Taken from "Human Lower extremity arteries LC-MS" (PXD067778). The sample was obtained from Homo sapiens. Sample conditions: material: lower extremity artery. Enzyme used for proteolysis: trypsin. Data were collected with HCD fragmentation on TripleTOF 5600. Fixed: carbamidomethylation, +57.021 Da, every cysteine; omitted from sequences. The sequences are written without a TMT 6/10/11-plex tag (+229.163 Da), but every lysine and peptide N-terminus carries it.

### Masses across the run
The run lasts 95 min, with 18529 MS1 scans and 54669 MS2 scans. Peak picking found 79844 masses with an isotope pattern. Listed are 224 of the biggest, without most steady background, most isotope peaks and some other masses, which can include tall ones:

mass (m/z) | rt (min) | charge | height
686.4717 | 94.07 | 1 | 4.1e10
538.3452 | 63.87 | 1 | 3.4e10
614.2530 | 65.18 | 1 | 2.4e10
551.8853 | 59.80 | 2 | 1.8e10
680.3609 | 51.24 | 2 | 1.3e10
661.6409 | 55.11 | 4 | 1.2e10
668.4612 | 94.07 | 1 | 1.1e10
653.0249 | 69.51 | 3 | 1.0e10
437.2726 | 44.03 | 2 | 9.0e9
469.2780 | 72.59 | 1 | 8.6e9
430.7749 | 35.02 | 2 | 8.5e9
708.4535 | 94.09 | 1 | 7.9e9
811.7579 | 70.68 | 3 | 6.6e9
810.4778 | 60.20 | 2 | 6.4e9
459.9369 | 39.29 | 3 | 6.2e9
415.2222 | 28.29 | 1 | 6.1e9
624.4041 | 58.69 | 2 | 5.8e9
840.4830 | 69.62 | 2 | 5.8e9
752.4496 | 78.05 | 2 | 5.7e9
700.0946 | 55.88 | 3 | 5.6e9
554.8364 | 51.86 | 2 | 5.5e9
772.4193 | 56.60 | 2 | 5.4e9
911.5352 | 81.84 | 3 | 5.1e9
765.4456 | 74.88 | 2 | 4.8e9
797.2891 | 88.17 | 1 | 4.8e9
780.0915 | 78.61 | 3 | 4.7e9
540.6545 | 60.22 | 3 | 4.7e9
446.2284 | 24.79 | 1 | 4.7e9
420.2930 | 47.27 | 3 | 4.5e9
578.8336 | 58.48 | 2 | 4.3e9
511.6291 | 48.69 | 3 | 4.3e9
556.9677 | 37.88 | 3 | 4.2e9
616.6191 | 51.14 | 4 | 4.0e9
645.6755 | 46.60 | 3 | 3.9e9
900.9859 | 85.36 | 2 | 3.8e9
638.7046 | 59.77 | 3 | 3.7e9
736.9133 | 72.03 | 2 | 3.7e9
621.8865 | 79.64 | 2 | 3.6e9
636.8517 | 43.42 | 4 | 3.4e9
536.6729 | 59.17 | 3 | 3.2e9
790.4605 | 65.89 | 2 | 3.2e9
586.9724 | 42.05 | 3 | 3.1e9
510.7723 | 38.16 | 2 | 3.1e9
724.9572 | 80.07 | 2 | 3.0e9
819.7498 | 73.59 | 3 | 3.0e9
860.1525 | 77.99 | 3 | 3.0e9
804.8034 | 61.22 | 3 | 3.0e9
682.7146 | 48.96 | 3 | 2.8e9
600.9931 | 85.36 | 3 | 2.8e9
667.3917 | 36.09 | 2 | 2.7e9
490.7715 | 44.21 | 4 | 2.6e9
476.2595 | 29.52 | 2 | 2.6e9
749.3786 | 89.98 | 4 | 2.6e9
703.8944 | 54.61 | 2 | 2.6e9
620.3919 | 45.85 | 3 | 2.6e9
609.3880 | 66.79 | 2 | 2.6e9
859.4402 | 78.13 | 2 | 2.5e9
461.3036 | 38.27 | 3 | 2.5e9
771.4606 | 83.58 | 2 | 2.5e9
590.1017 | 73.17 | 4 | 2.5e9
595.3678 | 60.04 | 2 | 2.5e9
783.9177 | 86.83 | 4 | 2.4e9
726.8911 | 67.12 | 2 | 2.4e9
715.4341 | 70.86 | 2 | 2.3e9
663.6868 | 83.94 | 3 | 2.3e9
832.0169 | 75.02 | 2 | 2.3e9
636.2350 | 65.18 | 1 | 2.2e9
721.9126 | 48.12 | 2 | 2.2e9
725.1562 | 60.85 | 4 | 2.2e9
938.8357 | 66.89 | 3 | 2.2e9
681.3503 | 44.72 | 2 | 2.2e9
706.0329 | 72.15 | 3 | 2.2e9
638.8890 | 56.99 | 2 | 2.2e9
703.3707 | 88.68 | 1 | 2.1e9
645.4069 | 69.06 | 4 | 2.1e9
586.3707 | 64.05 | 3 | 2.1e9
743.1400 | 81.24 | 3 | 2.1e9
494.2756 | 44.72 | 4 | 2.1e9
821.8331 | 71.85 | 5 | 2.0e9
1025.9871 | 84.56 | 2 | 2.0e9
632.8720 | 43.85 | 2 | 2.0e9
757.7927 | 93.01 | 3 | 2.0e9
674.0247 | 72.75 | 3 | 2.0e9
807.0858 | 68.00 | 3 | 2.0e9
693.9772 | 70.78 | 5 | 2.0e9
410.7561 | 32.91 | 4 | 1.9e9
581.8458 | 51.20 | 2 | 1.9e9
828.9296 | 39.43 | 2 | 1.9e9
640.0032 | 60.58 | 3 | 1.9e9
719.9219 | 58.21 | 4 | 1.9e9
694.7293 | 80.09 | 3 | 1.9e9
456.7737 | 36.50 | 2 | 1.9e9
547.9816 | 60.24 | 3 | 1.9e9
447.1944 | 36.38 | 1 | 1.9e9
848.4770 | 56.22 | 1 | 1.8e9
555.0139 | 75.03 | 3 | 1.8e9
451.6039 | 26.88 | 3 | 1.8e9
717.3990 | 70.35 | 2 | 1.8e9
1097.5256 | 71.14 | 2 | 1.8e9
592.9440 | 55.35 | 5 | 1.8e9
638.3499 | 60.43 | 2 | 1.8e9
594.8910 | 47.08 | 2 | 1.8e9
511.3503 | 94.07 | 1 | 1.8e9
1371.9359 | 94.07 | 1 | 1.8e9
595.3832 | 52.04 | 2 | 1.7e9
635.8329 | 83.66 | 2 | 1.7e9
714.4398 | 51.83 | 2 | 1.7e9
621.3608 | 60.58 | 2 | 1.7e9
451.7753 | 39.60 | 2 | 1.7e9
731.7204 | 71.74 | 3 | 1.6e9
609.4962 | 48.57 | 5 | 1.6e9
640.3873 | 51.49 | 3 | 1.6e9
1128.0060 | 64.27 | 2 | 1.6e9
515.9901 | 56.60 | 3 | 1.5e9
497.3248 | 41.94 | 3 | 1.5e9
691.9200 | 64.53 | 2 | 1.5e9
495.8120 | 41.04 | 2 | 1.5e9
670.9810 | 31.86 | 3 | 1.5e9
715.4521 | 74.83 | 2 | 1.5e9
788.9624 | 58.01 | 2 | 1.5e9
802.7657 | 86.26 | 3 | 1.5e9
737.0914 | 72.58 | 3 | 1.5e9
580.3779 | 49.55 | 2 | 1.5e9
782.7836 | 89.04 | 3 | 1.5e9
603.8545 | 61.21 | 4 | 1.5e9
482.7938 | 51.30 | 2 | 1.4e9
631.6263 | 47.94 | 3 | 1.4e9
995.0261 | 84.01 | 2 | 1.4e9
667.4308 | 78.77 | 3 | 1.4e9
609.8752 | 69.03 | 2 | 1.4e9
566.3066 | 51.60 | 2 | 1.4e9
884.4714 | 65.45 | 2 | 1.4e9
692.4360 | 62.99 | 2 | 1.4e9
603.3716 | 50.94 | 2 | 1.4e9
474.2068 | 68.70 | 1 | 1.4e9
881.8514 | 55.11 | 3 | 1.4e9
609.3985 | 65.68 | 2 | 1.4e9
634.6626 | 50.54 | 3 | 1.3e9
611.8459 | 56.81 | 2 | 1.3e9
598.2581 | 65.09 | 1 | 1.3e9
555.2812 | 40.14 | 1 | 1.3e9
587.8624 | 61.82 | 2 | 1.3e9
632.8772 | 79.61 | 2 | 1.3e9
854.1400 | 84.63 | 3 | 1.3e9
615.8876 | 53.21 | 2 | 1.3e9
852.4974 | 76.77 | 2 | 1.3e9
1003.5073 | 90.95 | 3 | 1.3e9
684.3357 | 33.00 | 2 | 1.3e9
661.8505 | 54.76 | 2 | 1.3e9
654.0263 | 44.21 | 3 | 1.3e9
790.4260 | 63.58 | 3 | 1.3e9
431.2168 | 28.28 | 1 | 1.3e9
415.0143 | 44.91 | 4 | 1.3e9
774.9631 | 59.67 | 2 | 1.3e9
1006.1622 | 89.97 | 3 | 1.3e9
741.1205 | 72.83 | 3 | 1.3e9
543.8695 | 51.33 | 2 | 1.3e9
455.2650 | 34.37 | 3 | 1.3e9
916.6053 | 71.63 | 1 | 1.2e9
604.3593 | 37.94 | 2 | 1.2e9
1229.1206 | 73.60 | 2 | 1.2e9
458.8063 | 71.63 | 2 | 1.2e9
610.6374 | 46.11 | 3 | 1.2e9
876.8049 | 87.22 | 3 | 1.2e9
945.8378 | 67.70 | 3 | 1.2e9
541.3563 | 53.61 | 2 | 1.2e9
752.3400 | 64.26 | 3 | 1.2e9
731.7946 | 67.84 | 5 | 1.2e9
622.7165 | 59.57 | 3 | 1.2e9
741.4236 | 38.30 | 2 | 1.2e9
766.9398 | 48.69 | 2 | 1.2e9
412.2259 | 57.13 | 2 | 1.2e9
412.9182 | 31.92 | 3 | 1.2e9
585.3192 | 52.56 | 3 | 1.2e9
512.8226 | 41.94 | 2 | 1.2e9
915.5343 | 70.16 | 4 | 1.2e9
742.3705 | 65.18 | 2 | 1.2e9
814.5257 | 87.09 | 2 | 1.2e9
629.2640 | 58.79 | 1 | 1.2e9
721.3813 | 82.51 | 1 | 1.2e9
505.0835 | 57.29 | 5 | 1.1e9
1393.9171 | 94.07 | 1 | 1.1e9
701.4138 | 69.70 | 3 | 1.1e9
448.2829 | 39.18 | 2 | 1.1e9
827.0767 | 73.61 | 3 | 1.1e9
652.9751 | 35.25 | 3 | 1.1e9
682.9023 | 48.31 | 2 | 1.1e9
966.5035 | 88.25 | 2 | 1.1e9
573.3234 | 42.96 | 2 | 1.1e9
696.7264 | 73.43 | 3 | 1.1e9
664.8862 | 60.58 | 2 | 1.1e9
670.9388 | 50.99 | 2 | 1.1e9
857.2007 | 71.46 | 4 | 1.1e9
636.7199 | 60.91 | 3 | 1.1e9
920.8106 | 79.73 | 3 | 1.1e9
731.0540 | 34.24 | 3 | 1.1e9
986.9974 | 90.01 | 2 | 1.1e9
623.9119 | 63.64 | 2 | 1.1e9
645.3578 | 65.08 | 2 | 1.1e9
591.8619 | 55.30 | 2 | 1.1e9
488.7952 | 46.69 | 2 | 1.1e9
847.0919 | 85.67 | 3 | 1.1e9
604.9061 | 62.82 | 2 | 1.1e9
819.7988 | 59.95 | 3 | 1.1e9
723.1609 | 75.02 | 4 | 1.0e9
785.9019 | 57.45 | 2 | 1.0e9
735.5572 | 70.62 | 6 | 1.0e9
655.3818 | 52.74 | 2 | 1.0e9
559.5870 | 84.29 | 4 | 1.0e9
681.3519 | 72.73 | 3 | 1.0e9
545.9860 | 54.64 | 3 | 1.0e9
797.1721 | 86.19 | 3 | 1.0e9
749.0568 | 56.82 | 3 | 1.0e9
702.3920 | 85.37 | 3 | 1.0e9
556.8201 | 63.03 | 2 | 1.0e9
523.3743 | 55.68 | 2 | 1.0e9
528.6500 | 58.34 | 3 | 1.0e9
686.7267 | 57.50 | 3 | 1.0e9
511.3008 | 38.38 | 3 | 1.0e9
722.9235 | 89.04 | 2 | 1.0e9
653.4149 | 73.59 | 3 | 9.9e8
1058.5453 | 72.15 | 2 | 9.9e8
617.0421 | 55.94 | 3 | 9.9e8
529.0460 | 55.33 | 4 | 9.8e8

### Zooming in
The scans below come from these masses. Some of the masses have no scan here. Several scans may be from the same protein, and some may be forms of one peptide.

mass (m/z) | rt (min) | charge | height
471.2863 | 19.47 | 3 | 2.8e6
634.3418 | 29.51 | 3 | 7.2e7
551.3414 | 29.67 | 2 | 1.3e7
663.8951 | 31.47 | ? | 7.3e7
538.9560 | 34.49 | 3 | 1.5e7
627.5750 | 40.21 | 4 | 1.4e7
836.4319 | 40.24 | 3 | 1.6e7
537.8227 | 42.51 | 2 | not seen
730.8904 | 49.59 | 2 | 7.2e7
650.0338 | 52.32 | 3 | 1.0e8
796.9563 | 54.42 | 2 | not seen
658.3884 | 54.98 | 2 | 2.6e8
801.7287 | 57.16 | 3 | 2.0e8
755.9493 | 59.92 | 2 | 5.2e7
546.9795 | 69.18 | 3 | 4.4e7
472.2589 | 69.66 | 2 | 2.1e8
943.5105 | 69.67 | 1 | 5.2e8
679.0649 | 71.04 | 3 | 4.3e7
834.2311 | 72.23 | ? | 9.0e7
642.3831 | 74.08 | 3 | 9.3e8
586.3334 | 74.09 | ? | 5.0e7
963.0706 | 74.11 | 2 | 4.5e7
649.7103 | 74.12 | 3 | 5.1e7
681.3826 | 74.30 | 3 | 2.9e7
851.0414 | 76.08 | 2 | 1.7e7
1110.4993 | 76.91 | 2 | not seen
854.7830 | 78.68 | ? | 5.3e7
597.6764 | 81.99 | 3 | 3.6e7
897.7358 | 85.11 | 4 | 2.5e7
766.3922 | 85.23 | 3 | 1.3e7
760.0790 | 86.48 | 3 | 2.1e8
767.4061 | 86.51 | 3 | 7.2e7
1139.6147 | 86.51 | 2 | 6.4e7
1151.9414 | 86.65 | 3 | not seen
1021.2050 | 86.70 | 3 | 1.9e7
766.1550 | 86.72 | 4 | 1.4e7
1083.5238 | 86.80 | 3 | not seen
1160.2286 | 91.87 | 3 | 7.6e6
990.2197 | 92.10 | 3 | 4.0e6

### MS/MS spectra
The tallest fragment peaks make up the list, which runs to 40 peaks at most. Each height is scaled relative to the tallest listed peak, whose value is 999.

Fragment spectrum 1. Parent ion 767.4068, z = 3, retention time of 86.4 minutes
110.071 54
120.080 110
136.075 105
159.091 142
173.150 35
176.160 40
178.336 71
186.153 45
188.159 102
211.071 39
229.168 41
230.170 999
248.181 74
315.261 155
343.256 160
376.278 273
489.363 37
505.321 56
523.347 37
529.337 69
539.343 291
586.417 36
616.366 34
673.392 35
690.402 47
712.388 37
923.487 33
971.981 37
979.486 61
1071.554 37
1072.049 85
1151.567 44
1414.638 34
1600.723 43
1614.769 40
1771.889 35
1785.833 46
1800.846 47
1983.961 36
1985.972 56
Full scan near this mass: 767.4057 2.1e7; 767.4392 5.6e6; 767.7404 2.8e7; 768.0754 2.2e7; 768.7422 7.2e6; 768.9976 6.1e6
Peak assignments: 376.28 [y1], 505.32 [y2], 690.40 [y4], 1151.57 [y7], 1771.89 [y13], 979.49 [y14++], 343.26 [b1], 529.34 [b2], 616.37 [b3], 673.39 [b4], 923.49 [b6], 315.26 [a1], 120.08 [imm. F], 136.08 [imm. Y], 159.09 [imm. W], 230.17 [cleaved tag]
Call: LWSGYSLLYFEGQEK with a sodium ion in place of a proton (+21.982 Da); the site is not settled
Certainty: good
Source protein: Collagen alpha-2(IV) chain (COL4A2, P08572)

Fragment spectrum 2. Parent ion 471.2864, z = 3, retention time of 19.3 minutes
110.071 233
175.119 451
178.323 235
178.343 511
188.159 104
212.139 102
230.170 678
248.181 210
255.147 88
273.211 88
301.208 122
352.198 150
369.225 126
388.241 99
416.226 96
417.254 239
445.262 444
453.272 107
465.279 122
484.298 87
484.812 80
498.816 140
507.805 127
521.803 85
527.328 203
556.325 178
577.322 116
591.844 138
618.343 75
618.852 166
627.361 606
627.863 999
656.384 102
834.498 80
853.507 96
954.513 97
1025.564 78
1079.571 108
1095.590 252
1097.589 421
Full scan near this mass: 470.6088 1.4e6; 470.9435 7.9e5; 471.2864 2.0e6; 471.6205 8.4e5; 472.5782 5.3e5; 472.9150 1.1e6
Peak assignments: 175.12 [y1], 416.23 [y4], 484.30 [y7++], 556.33 [y9++], 301.21 [b1], 388.24 [b2], 445.26 [b3], 498.82 [b6++], 527.33 [b7++], 853.51 [y6-NH3], 273.21 [a1], 465.28 [precursor-H2O+++], 230.17 [cleaved tag]
Call: ASGPPKGPSR
Certainty: firm
Source protein: Cysteine-rich protein 2 (CRIP2, P52943)

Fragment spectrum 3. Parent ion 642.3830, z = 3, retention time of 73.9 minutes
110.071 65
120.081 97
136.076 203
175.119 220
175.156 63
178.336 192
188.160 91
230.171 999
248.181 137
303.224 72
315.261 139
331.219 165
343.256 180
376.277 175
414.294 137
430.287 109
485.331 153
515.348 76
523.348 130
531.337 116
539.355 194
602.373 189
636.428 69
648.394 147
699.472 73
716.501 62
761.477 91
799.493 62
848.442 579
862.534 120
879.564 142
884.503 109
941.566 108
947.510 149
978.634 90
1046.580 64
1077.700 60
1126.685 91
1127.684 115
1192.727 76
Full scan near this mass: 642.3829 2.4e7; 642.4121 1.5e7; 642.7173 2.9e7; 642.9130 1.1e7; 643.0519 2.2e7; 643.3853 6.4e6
Peak assignments: 175.12 [y1], 716.50 [y4], 879.56 [y5], 978.63 [y6], 1077.70 [y7], 539.36 [y7++], 1192.73 [y8], 331.22 [b1], 430.29 [b2], 531.34 [b3], 602.37 [b4], 848.44 [b6], 947.51 [b7], 1046.58 [b8], 515.35 [y2-NH3], 699.47 [y4-NH3], 862.53 [y5-NH3], 303.22 [a1], 136.08 [imm. Y], 230.17 [cleaved tag]
Call: TVTAMDVVYALKR
Certainty: firm
Source protein: Histone H4 (H4C1, P62805)
Likely interfering peptide: IAAYLFK/2 at m/z 642.41, with 376.28 [y1], 414.29 [b2], 485.33 [b3], 523.35 [y2], 636.43 [y3], 648.39 [b4], 761.48 [b5], 799.49 [y4], 941.57 [y6]

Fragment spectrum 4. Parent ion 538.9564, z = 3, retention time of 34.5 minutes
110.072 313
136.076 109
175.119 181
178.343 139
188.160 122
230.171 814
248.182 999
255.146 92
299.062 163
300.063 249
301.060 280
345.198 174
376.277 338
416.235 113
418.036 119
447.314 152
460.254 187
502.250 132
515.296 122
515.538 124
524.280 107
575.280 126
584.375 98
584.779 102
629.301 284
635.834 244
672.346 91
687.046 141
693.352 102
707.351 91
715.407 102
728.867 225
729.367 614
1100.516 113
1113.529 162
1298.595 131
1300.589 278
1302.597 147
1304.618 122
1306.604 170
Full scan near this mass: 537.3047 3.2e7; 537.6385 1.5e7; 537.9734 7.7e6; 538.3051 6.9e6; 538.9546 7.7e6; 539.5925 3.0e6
Peak assignments: 376.28 [y1], 447.31 [y2], 584.38 [y3], 635.83 [y9++], 345.20 [b1], 416.24 [b2], 584.78 [b8++], 110.07 [imm. H], 136.08 [imm. Y], 230.17 [cleaved tag]
Call: DAVTYTEHAK + a sodium ion in place of a proton (+21.982 Da) (site open)
Certainty: good
Source protein: Histone H4 (H4C1, P62805)

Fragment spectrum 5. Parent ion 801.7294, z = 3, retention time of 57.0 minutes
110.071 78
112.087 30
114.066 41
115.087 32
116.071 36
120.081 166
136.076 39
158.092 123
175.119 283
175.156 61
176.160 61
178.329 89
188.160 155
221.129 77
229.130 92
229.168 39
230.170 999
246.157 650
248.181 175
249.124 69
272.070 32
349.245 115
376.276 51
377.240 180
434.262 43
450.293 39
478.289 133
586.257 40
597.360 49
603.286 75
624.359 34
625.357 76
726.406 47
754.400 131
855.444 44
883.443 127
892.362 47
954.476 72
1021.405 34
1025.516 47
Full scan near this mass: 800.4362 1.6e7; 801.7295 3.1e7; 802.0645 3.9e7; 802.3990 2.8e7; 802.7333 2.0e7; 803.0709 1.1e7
Peak assignments: 175.12 [y1], 246.16 [y2], 603.29 [y5], 892.36 [y7], 1021.41 [y8], 377.24 [b1], 478.29 [b2], 625.36 [b3], 754.40 [b4], 883.44 [b5], 954.48 [b6], 1025.52 [b7], 158.09 [y1-NH3], 229.13 [y2-NH3], 586.26 [y5-NH3], 349.25 [a1], 450.29 [a2], 597.36 [a3], 726.41 [a4], 855.44 [a5], 221.13 [TF-CO internal], 249.12 [TF internal], 112.09 [imm. R-NH3], 120.08 [imm. F], 230.17 [cleaved tag]
Call: FTFEEAAKECENQDAR
Certainty: firm
Source protein: Versican core protein (VCAN, P13611)

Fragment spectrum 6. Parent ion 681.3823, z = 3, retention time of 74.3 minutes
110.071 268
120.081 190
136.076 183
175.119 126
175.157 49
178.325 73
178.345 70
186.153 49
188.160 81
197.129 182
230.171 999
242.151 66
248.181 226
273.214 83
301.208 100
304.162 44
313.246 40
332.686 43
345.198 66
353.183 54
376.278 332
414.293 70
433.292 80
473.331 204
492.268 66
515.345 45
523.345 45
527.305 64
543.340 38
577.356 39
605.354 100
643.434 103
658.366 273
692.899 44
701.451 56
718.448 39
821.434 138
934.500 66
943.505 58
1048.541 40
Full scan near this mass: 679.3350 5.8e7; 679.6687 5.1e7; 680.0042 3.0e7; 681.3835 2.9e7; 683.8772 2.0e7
Peak assignments: 376.28 [y1], 692.90 [y9++], 301.21 [b1], 414.29 [b2], 543.34 [b3], 658.37 [b4], 821.43 [b5], 934.50 [b6], 1048.54 [b7], 701.45 [y4-NH3], 273.21 [a1], 515.35 [a3], 120.08 [imm. F], 136.08 [imm. Y], 230.17 [cleaved tag]
Call: AIEDYINEFSVRK
Certainty: firm
Source protein: Complement component C9 (C9, P02748)

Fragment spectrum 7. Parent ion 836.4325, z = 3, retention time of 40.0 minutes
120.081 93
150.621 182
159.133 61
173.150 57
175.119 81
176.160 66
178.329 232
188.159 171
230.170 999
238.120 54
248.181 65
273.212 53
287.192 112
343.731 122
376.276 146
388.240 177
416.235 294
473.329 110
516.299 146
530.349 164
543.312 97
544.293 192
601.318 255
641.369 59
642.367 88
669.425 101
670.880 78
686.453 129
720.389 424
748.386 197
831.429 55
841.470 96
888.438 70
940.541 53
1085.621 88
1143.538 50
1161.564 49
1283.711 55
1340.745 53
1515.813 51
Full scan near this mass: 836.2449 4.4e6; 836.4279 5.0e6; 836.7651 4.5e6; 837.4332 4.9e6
Peak assignments: 376.28 [y1], 473.33 [y2], 530.35 [y3], 686.45 [y4], 343.73 [y4++], 1085.62 [y9], 543.31 [y9++], 1283.71 [y11], 642.37 [y11++], 1340.75 [y12], 670.88 [y12++], 287.19 [b1], 416.24 [b2], 544.29 [b3], 601.32 [b4], 748.39 [b5], 669.43 [y4-NH3], 841.47 [y6-NH3], 940.54 [y7-NH3], 888.44 [b7-CH4SO], 388.24 [a2], 516.30 [a3], 720.39 [a5], 120.08 [imm. F], 230.17 [cleaved tag]
Call: GEQGFM[Oxidation]GNTGPTGAVGDRGPK
Certainty: firm
Source protein: Collagen alpha-2(IV) chain (COL4A2, P08572)

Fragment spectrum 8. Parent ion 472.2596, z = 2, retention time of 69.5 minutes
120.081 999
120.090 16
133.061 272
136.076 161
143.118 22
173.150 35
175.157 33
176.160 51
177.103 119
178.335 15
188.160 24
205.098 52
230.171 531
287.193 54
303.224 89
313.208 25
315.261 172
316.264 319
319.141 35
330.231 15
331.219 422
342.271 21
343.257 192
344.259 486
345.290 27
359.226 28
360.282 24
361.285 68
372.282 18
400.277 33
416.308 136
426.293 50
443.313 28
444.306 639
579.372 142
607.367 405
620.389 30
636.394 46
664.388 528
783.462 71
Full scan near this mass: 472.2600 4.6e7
Peak assignments: 133.06 [y2], 331.22 [b1], 444.31 [b2], 607.37 [b3], 664.39 [b4], 319.14 [y4-H2O], 426.29 [b2-H2O], 303.22 [a1], 416.31 [a2], 579.37 [a3], 636.39 [a4], 177.10 [GF-CO internal], 205.10 [GF internal], 120.08 [imm. F], 136.08 [imm. Y], 230.17 [cleaved tag]
Call: TLYGFGG
Certainty: firm
Source protein: Histone H4 (H4C1, P62805)

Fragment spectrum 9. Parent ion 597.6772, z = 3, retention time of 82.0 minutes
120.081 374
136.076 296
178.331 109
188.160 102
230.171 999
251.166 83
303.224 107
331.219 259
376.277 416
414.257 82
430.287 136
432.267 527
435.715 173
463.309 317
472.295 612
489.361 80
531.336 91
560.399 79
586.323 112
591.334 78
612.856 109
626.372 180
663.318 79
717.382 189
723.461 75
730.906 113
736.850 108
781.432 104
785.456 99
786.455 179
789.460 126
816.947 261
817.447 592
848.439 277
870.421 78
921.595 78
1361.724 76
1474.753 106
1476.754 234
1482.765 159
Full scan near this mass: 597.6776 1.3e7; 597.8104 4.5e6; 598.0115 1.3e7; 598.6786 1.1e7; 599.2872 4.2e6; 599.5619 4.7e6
Compared with scan 3, this peptide measures about 134.12 Da lighter. Recurring here: that scan's b1, b2 and b3.
Peak assignments: 376.28 [y1], 489.36 [y2], 560.40 [y3], 723.46 [y4], 921.60 [y6], 1361.72 [y10], 730.91 [y11++], 331.22 [b1], 430.29 [b2], 531.34 [b3], 870.42 [b6], 586.32 [y8-H2O++], 303.22 [a1], 136.08 [imm. Y], 230.17 [cleaved tag]
Call: TVTAMDVVYALK plus a sodium ion in place of a proton (+21.982 Da), site not determined
Certainty: good
Source protein: Histone H4 (H4C1, P62805)

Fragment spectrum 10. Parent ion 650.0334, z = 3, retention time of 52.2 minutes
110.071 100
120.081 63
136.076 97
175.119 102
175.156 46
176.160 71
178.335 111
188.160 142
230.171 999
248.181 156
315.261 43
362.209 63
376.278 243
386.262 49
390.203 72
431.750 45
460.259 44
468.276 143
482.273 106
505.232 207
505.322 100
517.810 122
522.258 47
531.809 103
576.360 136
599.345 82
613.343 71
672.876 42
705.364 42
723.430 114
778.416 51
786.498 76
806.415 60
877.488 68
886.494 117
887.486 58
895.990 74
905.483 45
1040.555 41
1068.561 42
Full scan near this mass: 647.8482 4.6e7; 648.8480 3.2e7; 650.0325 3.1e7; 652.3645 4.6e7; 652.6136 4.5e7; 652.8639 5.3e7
Peak assignments: 376.28 [y1], 505.32 [y2], 576.36 [y3], 723.43 [y4], 886.49 [y5], 390.20 [b1], 505.23 [b2], 431.75 [b3++], 482.27 [b4++], 531.81 [b5++], 613.34 [b6++], 362.21 [a1], 120.08 [imm. F], 136.08 [imm. Y], 230.17 [cleaved tag]
Call: CDKTVYFAEK
Certainty: firm
Source protein: Cysteine-rich protein 2 (CRIP2, P52943)

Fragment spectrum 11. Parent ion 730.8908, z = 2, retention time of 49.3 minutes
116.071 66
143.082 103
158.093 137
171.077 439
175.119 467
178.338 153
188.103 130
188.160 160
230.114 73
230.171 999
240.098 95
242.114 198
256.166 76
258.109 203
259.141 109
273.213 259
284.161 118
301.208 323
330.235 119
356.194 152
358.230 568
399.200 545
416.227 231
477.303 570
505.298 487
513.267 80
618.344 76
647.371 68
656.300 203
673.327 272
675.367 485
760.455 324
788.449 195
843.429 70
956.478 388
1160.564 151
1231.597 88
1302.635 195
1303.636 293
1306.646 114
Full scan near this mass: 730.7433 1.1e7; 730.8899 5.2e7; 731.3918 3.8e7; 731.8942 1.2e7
Peak assignments: 175.12 [y1], 416.23 [y4], 673.33 [y7], 843.43 [y9], 956.48 [y10], 1160.56 [y12], 301.21 [b1], 358.23 [b2], 505.30 [b3], 618.34 [b4], 675.37 [b5], 788.45 [b6], 158.09 [y1-NH3], 399.20 [y4-NH3], 656.30 [y7-NH3], 273.21 [a1], 330.24 [a2], 477.30 [a3], 647.37 [a5], 760.46 [a6], 143.08 [P[Oxidation]G-CO internal], 171.08 [P[Oxidation]G internal], 240.10 [P[Oxidation]GS-H2O internal], 242.11 [P[Oxidation]GA internal], 258.11 [P[Oxidation]GS internal], 284.16 [P[Oxidation]GL internal], 230.17 [cleaved tag]
Call: AGFP[Oxidation]GLP[Oxidation]GSP[Oxidation]GAR
Certainty: fair
Source protein: Collagen alpha-2(IV) chain (COL4A2, P08572), if the peptide is right

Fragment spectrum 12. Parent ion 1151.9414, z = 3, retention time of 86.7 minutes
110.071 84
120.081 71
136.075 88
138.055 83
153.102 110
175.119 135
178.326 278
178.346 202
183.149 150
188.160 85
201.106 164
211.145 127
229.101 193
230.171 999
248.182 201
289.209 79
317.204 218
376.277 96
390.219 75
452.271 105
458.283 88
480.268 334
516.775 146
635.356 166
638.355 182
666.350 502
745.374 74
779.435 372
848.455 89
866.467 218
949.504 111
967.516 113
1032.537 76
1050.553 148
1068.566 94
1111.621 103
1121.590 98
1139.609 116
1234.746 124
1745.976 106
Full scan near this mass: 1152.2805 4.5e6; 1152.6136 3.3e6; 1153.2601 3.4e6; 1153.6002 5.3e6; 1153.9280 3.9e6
Peak assignments: 175.12 [y1], 635.36 [y5], 1234.75 [y8], 1745.98 [y13], 317.20 [b1], 480.27 [b2], 666.35 [b3], 779.44 [b4], 866.47 [b5], 967.52 [b6], 1068.57 [b7], 1139.61 [b8], 848.46 [b5-H2O], 949.50 [b6-H2O], 1050.55 [b7-H2O], 1121.59 [b8-H2O], 289.21 [a1], 452.27 [a2], 638.36 [a3], 183.15 [PL-CO internal], 201.11 [PM-CO internal], 211.15 [PL internal], 229.10 [PM internal], 136.08 [imm. Y], 230.17 [cleaved tag]
Call: SYWLSTTAPLPMMPVAEDEIKPYISR
Certainty: good
Source protein: Collagen alpha-2(IV) chain (COL4A2, P08572)

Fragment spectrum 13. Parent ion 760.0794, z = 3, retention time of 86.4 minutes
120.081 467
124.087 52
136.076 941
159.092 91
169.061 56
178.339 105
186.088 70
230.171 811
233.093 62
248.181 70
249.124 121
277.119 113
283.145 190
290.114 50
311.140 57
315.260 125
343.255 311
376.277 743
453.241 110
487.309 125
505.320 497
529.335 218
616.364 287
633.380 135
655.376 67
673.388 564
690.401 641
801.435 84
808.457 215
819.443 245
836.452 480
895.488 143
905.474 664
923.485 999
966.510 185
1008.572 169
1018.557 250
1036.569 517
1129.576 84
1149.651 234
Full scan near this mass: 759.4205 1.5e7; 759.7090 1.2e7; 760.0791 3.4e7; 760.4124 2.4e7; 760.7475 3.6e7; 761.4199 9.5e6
Relative to scan 1, the neutral mass is about 21.98 Da lighter. Shared peaks include that scan's b1, b2, b3, b4, b6, y1, y2 and y4. Shifted by that mass: scan 1's y7 to 1129.58.
Peak assignments: 376.28 [y1], 505.32 [y2], 633.38 [y3], 690.40 [y4], 819.44 [y5], 966.51 [y6], 1129.58 [y7], 343.26 [b1], 529.34 [b2], 616.36 [b3], 673.39 [b4], 836.45 [b5], 923.49 [b6], 1036.57 [b7], 1149.65 [b8], 487.31 [y2-H2O], 801.44 [y5-H2O], 655.38 [b4-H2O], 905.47 [b6-H2O], 1018.56 [b7-H2O], 315.26 [a1], 808.46 [a5], 895.49 [a6], 1008.57 [a7], 186.09 [GQ internal], 249.12 [FE-CO internal], 277.12 [FE internal], 283.15 [YF-CO internal], 311.14 [YF internal], 120.08 [imm. F], 136.08 [imm. Y], 159.09 [imm. W], 230.17 [cleaved tag]
Call: LWSGYSLLYFEGQEK
Certainty: firm
Source protein: Collagen alpha-2(IV) chain (COL4A2, P08572)

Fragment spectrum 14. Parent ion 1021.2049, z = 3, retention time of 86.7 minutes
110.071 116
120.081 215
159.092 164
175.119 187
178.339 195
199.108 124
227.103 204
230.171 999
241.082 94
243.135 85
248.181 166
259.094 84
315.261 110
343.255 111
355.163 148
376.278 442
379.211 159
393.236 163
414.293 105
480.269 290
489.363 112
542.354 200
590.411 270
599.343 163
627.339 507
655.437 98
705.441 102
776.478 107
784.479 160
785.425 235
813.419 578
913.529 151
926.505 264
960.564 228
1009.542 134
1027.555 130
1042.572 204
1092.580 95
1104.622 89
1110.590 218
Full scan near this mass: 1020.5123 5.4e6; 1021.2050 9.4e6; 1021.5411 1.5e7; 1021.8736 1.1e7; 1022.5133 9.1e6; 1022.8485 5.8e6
Peak assignments: 376.28 [y1], 489.36 [y2], 590.41 [y3], 705.44 [y4], 776.48 [y5], 960.56 [y7], 1104.62 [y9], 393.24 [b1], 480.27 [b2], 627.34 [b3], 813.42 [b4], 926.51 [b5], 1027.56 [b6], 1009.54 [b6-H2O], 1110.59 [b7-H2O], 599.34 [a3], 785.43 [a4], 199.11 [PE-CO internal], 227.10 [PE internal], 355.16 [PEQ internal], 120.08 [imm. F], 159.09 [imm. W], 230.17 [cleaved tag]
Call: YSFWLTTIPEQSFQGSPSADTLK
Certainty: firm
Source protein: Collagen alpha-2(IV) chain (COL4A2, P08572)
Likely interfering peptide: IAQLEEELEEEQSNMELLNDRFR/3 at m/z 1022.18, with 175.12 [y1], 414.29 [b2], 542.35 [b3], 655.44 [b4], 784.48 [b5], 913.53 [b6], 1042.57 [b7]

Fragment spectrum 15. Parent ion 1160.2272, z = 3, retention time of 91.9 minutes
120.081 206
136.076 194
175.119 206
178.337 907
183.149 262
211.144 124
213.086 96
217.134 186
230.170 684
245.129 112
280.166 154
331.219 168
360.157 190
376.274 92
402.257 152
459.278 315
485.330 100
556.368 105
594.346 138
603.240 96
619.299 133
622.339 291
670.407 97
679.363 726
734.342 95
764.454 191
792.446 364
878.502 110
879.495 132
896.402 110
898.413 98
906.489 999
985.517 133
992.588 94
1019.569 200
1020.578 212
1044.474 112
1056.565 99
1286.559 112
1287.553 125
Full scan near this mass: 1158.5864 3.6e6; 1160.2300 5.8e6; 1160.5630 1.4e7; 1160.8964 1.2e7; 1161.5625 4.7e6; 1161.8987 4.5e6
Peak assignments: 175.12 [y1], 619.30 [y5], 896.40 [y7], 1286.56 [y10], 331.22 [b1], 402.26 [b2], 459.28 [b3], 622.34 [b4], 679.36 [b5], 792.45 [b6], 906.49 [b7], 1019.57 [b8], 594.35 [a4], 764.45 [a6], 183.15 [PL-CO internal], 211.14 [PL internal], 213.09 [DP internal], 217.13 [PF-CO internal], 245.13 [PF internal], 360.16 [PFD internal], 603.24 [PFDNE internal], 120.08 [imm. F], 136.08 [imm. Y], 230.17 [cleaved tag], 1020.58 [b8 M+1], 1287.55 [y10 M+1]
Call: TAGYGINILGMDPLSTPFDNEFYNGLCNR
Certainty: good
Source protein: Complement component C9 (C9, P02748)
Likely interfering peptide: AIAANEADAVTLDAGLVYDAYLAPNNLKPVVAEFYGSK/4 at m/z 1161.14, with 376.27 [y1], 485.33 [b3], 556.37 [b4], 670.41 [b5], 985.52 [b8]

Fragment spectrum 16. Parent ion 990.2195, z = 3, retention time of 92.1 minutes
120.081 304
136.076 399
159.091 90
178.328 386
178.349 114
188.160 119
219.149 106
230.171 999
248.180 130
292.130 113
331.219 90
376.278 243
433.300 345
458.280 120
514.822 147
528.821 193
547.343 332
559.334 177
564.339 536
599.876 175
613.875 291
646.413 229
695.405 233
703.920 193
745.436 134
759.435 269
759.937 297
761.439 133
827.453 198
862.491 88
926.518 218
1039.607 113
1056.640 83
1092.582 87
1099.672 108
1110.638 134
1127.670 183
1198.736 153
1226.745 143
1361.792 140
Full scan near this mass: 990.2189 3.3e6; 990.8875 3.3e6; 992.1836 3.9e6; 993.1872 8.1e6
Peak assignments: 376.28 [y1], 433.30 [y2], 547.34 [y3], 646.41 [y4], 761.44 [y5], 862.49 [y6], 1092.58 [y8], 331.22 [b1], 559.33 [b3], 1056.64 [b7], 528.82 [b7++], 1127.67 [b8], 564.34 [b8++], 1226.75 [b9], 613.88 [b9++], 695.41 [b10++], 759.44 [b11++], 827.45 [b5-NH3], 926.52 [b6-NH3], 1039.61 [b7-NH3], 1110.64 [b8-NH3], 1099.67 [a8], 1198.74 [a9], 292.13 [YQ internal], 120.08 [imm. F], 136.08 [imm. Y], 230.17 [cleaved tag], 759.94 [b11++ M+1]
Call: TLDREVIAVYQLFVETTDVNGK
Certainty: firm
Source protein: Cadherin-13 (CDH13, P55290)

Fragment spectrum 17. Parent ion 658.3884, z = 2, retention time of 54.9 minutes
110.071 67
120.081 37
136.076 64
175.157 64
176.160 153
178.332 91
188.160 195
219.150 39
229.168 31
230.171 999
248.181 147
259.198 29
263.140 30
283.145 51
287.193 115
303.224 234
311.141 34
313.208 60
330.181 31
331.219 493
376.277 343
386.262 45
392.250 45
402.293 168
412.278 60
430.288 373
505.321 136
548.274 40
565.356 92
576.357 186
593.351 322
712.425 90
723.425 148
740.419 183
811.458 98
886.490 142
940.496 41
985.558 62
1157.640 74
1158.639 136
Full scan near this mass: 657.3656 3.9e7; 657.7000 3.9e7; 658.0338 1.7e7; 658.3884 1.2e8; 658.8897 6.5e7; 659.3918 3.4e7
Relative to scan 10, the neutral mass is about 632.32 Da lighter. The peaks in common include that scan's y1, y2, y3, y4 and y5.
Peak assignments: 376.28 [y1], 505.32 [y2], 576.36 [y3], 723.43 [y4], 886.49 [y5], 985.56 [y6], 331.22 [b1], 430.29 [b2], 593.35 [b3], 740.42 [b4], 811.46 [b5], 940.50 [b6], 412.28 [b2-H2O], 303.22 [a1], 402.29 [a2], 565.36 [a3], 712.43 [a4], 263.14 [VY internal], 283.15 [YF-CO internal], 311.14 [YF internal], 120.08 [imm. F], 136.08 [imm. Y], 230.17 [cleaved tag]
Call: TVYFAEK
Certainty: firm
Source protein: Cysteine-rich protein 2 (CRIP2, P52943)

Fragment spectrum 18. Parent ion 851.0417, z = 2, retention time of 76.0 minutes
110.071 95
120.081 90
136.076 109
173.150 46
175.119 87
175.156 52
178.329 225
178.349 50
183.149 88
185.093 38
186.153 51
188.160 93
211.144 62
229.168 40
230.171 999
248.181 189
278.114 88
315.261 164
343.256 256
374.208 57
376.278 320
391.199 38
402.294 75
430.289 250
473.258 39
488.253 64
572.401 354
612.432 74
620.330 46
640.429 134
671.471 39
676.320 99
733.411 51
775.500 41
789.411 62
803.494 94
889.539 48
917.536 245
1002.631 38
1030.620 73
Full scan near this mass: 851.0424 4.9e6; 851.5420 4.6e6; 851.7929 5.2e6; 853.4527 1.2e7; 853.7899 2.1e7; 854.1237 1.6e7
Peak assignments: 376.28 [y1], 572.40 [y3], 671.47 [y4], 343.26 [b1], 430.29 [b2], 640.43 [b4], 803.49 [b5], 917.54 [b6], 1030.62 [b7], 315.26 [a1], 402.29 [a2], 612.43 [a4], 775.50 [a5], 889.54 [a6], 1002.63 [a7], 183.15 [PI-CO internal], 185.09 [SP internal], 211.14 [PI internal], 278.11 [YN internal], 374.21 [PIY internal], 391.20 [IYN internal], 488.25 [PIYN internal], 136.08 [imm. Y], 230.17 [cleaved tag]
Call: LSPIYNLVPVK
Certainty: firm
Source protein: Complement component C9 (C9, P02748)

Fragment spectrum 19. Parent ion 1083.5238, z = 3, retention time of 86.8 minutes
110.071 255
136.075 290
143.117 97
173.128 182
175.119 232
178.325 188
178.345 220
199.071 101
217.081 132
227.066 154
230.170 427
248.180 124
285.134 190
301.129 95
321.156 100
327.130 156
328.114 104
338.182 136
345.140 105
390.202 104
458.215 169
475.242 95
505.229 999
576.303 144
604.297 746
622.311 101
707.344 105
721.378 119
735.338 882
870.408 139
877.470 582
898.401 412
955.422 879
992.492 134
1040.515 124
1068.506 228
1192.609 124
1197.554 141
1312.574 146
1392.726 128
Peak assignments: 175.12 [y1], 338.18 [y2], 475.24 [y3], 622.31 [y4], 721.38 [y5], 877.47 [y7], 992.49 [y8], 1192.61 [y10], 1392.73 [y12], 390.20 [b1], 505.23 [b2], 604.30 [b3], 735.34 [b4], 898.40 [b5], 955.42 [b6], 1068.51 [b7], 1197.55 [b8], 1312.57 [b9], 321.16 [y2-NH3], 458.22 [y3-NH3], 576.30 [a3], 707.34 [a4], 870.41 [a5], 1040.52 [a7], 199.07 [DT-H2O internal], 217.08 [DT internal], 285.13 [FH internal], 301.13 [HY internal], 327.13 [DTQ-H2O internal], 345.14 [DTQ internal], 110.07 [imm. H], 136.08 [imm. Y], 230.17 [cleaved tag]
Call: CDVMYGIEDTQDTVSLTVDGVVFHYR
Certainty: firm
Source protein: Versican core protein (VCAN, P13611)

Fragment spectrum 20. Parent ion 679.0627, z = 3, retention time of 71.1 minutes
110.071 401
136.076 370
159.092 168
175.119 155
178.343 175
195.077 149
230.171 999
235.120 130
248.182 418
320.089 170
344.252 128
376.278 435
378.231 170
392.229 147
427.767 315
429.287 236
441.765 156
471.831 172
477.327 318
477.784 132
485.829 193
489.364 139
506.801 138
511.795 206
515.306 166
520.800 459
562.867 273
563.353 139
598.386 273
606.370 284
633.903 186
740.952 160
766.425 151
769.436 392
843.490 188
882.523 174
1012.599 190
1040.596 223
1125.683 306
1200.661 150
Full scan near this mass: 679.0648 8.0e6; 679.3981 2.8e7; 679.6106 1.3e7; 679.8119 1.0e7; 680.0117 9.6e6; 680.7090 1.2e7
Peak assignments: 376.28 [y1], 477.33 [y2], 606.37 [y3], 769.44 [y4], 392.23 [b4++], 882.52 [b5], 441.77 [b5++], 1040.60 [b7], 520.80 [b7++], 766.43 [b4-NH3], 511.80 [b7-H2O++], 1012.60 [a7], 136.08 [imm. Y], 159.09 [imm. W], 230.17 [cleaved tag]
Call: RPWNVASLIYETK
Certainty: firm
Source protein: Complement component C9 (C9, P02748)

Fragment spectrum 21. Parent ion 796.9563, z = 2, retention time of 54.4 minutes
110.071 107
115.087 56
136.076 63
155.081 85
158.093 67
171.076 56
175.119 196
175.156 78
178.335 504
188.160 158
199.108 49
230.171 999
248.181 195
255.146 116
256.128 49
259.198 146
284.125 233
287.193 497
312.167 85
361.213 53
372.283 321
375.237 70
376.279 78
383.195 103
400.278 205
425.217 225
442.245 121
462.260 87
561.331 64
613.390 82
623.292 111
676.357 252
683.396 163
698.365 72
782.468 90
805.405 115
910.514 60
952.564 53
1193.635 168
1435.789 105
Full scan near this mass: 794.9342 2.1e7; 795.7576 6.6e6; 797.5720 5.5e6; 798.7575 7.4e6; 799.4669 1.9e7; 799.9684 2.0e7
Peak assignments: 175.12 [y1], 442.25 [y4], 698.37 [y7], 910.51 [y9], 1193.64 [y12], 287.19 [b1], 400.28 [b2], 683.40 [b5], 782.47 [b6], 952.56 [b8], 158.09 [y1-NH3], 255.15 [y2-NH3], 312.17 [y3-NH3], 425.22 [y4-NH3], 259.20 [a1], 372.28 [a2], 155.08 [PG internal], 171.08 [P[Oxidation]G internal], 284.13 [PGE internal], 383.20 [PGEV internal], 230.17 [cleaved tag]
Call: GLPGEVLGAQP[Oxidation]GPR
Certainty: fair
Source protein: Collagen alpha-2(IV) chain (COL4A2, P08572), if the peptide is right

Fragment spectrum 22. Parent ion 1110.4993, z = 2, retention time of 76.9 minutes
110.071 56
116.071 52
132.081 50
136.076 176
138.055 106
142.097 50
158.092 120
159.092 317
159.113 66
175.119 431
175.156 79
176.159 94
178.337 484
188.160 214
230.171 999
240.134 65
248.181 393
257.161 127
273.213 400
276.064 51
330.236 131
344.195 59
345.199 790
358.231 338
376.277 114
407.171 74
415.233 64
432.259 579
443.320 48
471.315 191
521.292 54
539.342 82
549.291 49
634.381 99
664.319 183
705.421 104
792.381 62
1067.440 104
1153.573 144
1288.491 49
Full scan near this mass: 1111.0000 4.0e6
Peak assignments: 175.12 [y1], 432.26 [y4], 1153.57 [y10], 345.20 [b1], 549.29 [b3], 664.32 [b4], 792.38 [b5], 1067.44 [b7], 158.09 [y1-NH3], 257.16 [y2-NH3], 344.20 [y3-NH3], 415.23 [y4-NH3], 521.29 [a3], 276.06 [CD internal], 136.08 [imm. Y], 159.09 [imm. W], 230.17 [cleaved tag]
Call: N[Deamidated]GFDQCDYGWLSDASVR
Certainty: good
Source protein: Versican core protein (VCAN, P13611)

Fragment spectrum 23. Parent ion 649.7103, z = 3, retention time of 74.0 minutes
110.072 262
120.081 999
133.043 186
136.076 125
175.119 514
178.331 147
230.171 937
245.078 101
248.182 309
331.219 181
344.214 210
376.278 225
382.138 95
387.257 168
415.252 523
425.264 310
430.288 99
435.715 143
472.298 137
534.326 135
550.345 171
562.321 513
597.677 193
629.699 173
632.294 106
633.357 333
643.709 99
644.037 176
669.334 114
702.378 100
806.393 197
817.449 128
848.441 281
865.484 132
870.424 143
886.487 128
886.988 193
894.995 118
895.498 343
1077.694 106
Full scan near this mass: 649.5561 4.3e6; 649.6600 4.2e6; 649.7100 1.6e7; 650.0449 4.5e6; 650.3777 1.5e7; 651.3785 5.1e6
Peak assignments: 175.12 [y1], 1077.69 [y7], 331.22 [b1], 430.29 [b2], 870.42 [b6], 643.71 [precursor-H2O+++], 644.04 [precursor-NH3+++], 136.08 [imm. Y], 230.17 [cleaved tag]
Call: TVTAMDVVYALKR plus a sodium ion in place of a proton (+21.982 Da), site not determined
Certainty: tentative
Source protein: Histone H4 (H4C1, P62805), if the peptide is right

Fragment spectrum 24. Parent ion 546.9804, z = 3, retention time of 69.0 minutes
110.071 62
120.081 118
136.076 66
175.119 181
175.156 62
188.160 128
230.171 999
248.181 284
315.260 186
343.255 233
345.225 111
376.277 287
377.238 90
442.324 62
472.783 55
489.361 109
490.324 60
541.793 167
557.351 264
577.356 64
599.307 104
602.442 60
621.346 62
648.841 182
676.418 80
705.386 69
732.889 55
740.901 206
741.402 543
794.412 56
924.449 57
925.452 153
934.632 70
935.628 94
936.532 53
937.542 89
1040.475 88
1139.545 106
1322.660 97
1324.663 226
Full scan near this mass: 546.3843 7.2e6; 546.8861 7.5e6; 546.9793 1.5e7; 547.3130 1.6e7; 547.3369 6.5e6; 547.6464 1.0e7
Peak assignments: no ion series assigned
Call: no reliable match

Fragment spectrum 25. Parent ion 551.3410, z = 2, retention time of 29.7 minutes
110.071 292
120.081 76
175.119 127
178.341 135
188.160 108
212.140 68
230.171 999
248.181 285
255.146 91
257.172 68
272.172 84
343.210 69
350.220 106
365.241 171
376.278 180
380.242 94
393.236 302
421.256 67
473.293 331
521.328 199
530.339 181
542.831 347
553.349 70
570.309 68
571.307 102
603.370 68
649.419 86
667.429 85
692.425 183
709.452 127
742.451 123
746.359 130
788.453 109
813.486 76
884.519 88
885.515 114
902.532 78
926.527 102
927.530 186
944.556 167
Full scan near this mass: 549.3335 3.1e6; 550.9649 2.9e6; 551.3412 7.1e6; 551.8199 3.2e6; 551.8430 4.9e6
Peak assignments: 175.12 [y1], 272.17 [y2], 343.21 [y3], 709.45 [y6], 393.24 [b1], 603.37 [b3], 380.24 [b4++], 255.15 [y2-NH3], 692.43 [y6-NH3], 742.45 [b4-NH3], 813.49 [b5-NH3], 365.24 [a1], 542.83 [precursor-NH3++], 230.17 [cleaved tag]
Call: YPIRAPR
Certainty: firm
Source protein: Versican core protein (VCAN, P13611)

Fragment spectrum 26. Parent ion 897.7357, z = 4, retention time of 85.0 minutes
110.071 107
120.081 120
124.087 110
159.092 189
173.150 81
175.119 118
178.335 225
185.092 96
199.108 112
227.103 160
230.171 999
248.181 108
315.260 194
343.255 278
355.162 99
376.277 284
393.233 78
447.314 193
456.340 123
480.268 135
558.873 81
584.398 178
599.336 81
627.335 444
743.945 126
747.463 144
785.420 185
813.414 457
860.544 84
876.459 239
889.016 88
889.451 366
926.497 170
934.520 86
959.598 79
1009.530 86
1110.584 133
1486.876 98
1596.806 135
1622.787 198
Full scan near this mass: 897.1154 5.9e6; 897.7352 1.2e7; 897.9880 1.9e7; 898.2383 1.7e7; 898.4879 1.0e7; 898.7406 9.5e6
Peak assignments: no ion series assigned
Call: unknown

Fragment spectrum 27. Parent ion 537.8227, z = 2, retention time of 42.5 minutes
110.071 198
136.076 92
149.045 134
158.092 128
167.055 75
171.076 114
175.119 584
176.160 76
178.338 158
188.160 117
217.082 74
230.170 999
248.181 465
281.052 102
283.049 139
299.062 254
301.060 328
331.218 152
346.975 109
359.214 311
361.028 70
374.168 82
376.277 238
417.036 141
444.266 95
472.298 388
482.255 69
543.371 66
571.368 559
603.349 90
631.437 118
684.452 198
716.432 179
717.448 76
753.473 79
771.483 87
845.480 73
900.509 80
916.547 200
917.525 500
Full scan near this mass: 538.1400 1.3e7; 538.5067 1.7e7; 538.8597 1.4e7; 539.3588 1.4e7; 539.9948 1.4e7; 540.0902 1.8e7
Peak assignments: 175.12 [y1], 603.35 [y5], 716.43 [y6], 359.21 [b1], 472.30 [b2], 571.37 [b3], 684.45 [b4], 771.48 [b5], 158.09 [y1-NH3], 374.17 [y3-NH3], 753.47 [b5-H2O], 331.22 [a1], 543.37 [a3], 230.17 [cleaved tag]
Call: EIVISER
Certainty: firm
Source protein: Versican core protein (VCAN, P13611)

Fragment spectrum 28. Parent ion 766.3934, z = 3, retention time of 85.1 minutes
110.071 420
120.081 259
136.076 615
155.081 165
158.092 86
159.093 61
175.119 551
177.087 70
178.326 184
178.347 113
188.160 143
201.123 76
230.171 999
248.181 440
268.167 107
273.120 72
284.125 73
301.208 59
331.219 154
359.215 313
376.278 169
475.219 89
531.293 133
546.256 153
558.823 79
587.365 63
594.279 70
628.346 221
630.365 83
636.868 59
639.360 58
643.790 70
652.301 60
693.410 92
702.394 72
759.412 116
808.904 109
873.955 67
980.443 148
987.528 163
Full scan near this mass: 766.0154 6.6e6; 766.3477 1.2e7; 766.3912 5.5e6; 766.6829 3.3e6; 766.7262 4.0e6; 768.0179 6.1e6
Peak assignments: 177.09 [y2], 980.44 [y9], 359.22 [b1], 702.39 [b4], 331.22 [a1], 120.08 [imm. F], 230.17 [cleaved tag]
Call: ELTEEKESAFEFLSSA and a sodium ion in place of a proton (+21.982 Da), position not fixed by the fragments
Certainty: tentative
Source protein: Malate dehydrogenase, cytoplasmic (MDH1, P40925), if the peptide is right

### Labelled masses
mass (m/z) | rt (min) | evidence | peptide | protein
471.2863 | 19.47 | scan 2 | ASGPPKGPSR | CRIP2
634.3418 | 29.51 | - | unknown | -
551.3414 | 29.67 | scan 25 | YPIRAPR | VCAN
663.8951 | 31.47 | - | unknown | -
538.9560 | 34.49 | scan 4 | DAVTYTEHAK + a sodium ion in place of a proton (+21.982 Da) (site open) | H4C1
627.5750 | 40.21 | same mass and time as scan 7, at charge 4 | GEQGFM[Oxidation]GNTGPTGAVGDRGPK | COL4A2
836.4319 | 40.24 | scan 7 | GEQGFM[Oxidation]GNTGPTGAVGDRGPK | COL4A2
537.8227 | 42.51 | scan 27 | EIVISER | VCAN
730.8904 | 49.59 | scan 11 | AGFP[Oxidation]GLP[Oxidation]GSP[Oxidation]GAR (uncertain) | COL4A2, if the peptide is right
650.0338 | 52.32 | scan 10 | CDKTVYFAEK | CRIP2
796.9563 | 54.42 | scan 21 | GLPGEVLGAQP[Oxidation]GPR (uncertain) | COL4A2, if the peptide is right
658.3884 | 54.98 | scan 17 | TVYFAEK | CRIP2
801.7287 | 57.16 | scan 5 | FTFEEAAKECENQDAR | VCAN
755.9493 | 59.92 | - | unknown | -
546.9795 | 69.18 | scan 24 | unknown | -
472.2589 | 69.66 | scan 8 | TLYGFGG | H4C1
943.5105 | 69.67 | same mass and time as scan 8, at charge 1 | TLYGFGG | H4C1
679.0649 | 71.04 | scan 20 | RPWNVASLIYETK | C9
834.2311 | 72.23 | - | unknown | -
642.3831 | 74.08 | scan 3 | TVTAMDVVYALKR | H4C1
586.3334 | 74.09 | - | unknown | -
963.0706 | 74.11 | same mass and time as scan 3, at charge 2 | TVTAMDVVYALKR | H4C1
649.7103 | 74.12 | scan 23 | TVTAMDVVYALKR, carrying a sodium ion in place of a proton (+21.982 Da) at an undetermined site (only a guess) | H4C1, if the peptide is right
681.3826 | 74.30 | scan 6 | AIEDYINEFSVRK | C9
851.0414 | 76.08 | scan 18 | LSPIYNLVPVK | C9
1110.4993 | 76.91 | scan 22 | N[Deamidated]GFDQCDYGWLSDASVR | VCAN
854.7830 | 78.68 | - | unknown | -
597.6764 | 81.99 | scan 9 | TVTAMDVVYALK, carrying a sodium ion in place of a proton (+21.982 Da) at an undetermined site | H4C1
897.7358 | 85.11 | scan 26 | unknown | -
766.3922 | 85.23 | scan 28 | ELTEEKESAFEFLSSA with a sodium ion in place of a proton (+21.982 Da); the site is not settled (only a guess) | MDH1, if the peptide is right
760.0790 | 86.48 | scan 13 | LWSGYSLLYFEGQEK | COL4A2
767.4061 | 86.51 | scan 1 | LWSGYSLLYFEGQEK with a sodium ion in place of a proton (+21.982 Da) (unlocalised) | COL4A2
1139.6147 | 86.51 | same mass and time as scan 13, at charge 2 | LWSGYSLLYFEGQEK | COL4A2
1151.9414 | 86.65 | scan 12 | SYWLSTTAPLPMMPVAEDEIKPYISR | COL4A2
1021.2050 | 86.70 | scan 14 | YSFWLTTIPEQSFQGSPSADTLK | COL4A2
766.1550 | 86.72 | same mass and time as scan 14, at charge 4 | YSFWLTTIPEQSFQGSPSADTLK | COL4A2
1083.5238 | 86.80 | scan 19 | CDVMYGIEDTQDTVSLTVDGVVFHYR | VCAN
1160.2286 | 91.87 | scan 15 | TAGYGINILGMDPLSTPFDNEFYNGLCNR | C9
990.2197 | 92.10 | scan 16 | TLDREVIAVYQLFVETTDVNGK | CDH13

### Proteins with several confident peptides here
- Scans 1, 7, 12, 13 and 14: 4 peptides of Collagen alpha-2(IV) chain (COL4A2, P08572). These scans cover residues 1350-1370, 1511-1525, 1564-1589 and 1672-1694 of its 1712 residues. Scans 11 and 21 may belong here too.
- Scans 2, 10 and 17: 3 peptides of Cysteine-rich protein 2 (CRIP2, P52943). These scans cover residues 8-17 and 103-112 of its 208 residues.
- Scans 3, 4, 8 and 9: 4 peptides of Histone H4 (H4C1, P62805). These scans cover residues 69-78, 81-93 and 97-103 of its 103 residues. Scan 23 may belong here too.
- Scans 5, 19, 22, 25 and 27: 5 peptides of Versican core protein (VCAN, P13611). These scans cover residues 130-155, 208-214, 261-276, 289-305 and 1905-1911 of its 3396 residues.
- Scans 6, 15, 18 and 20: 4 peptides of Complement component C9 (C9, P02748). These scans cover residues 155-183, 195-207, 473-483 and 497-509 of its 559 residues.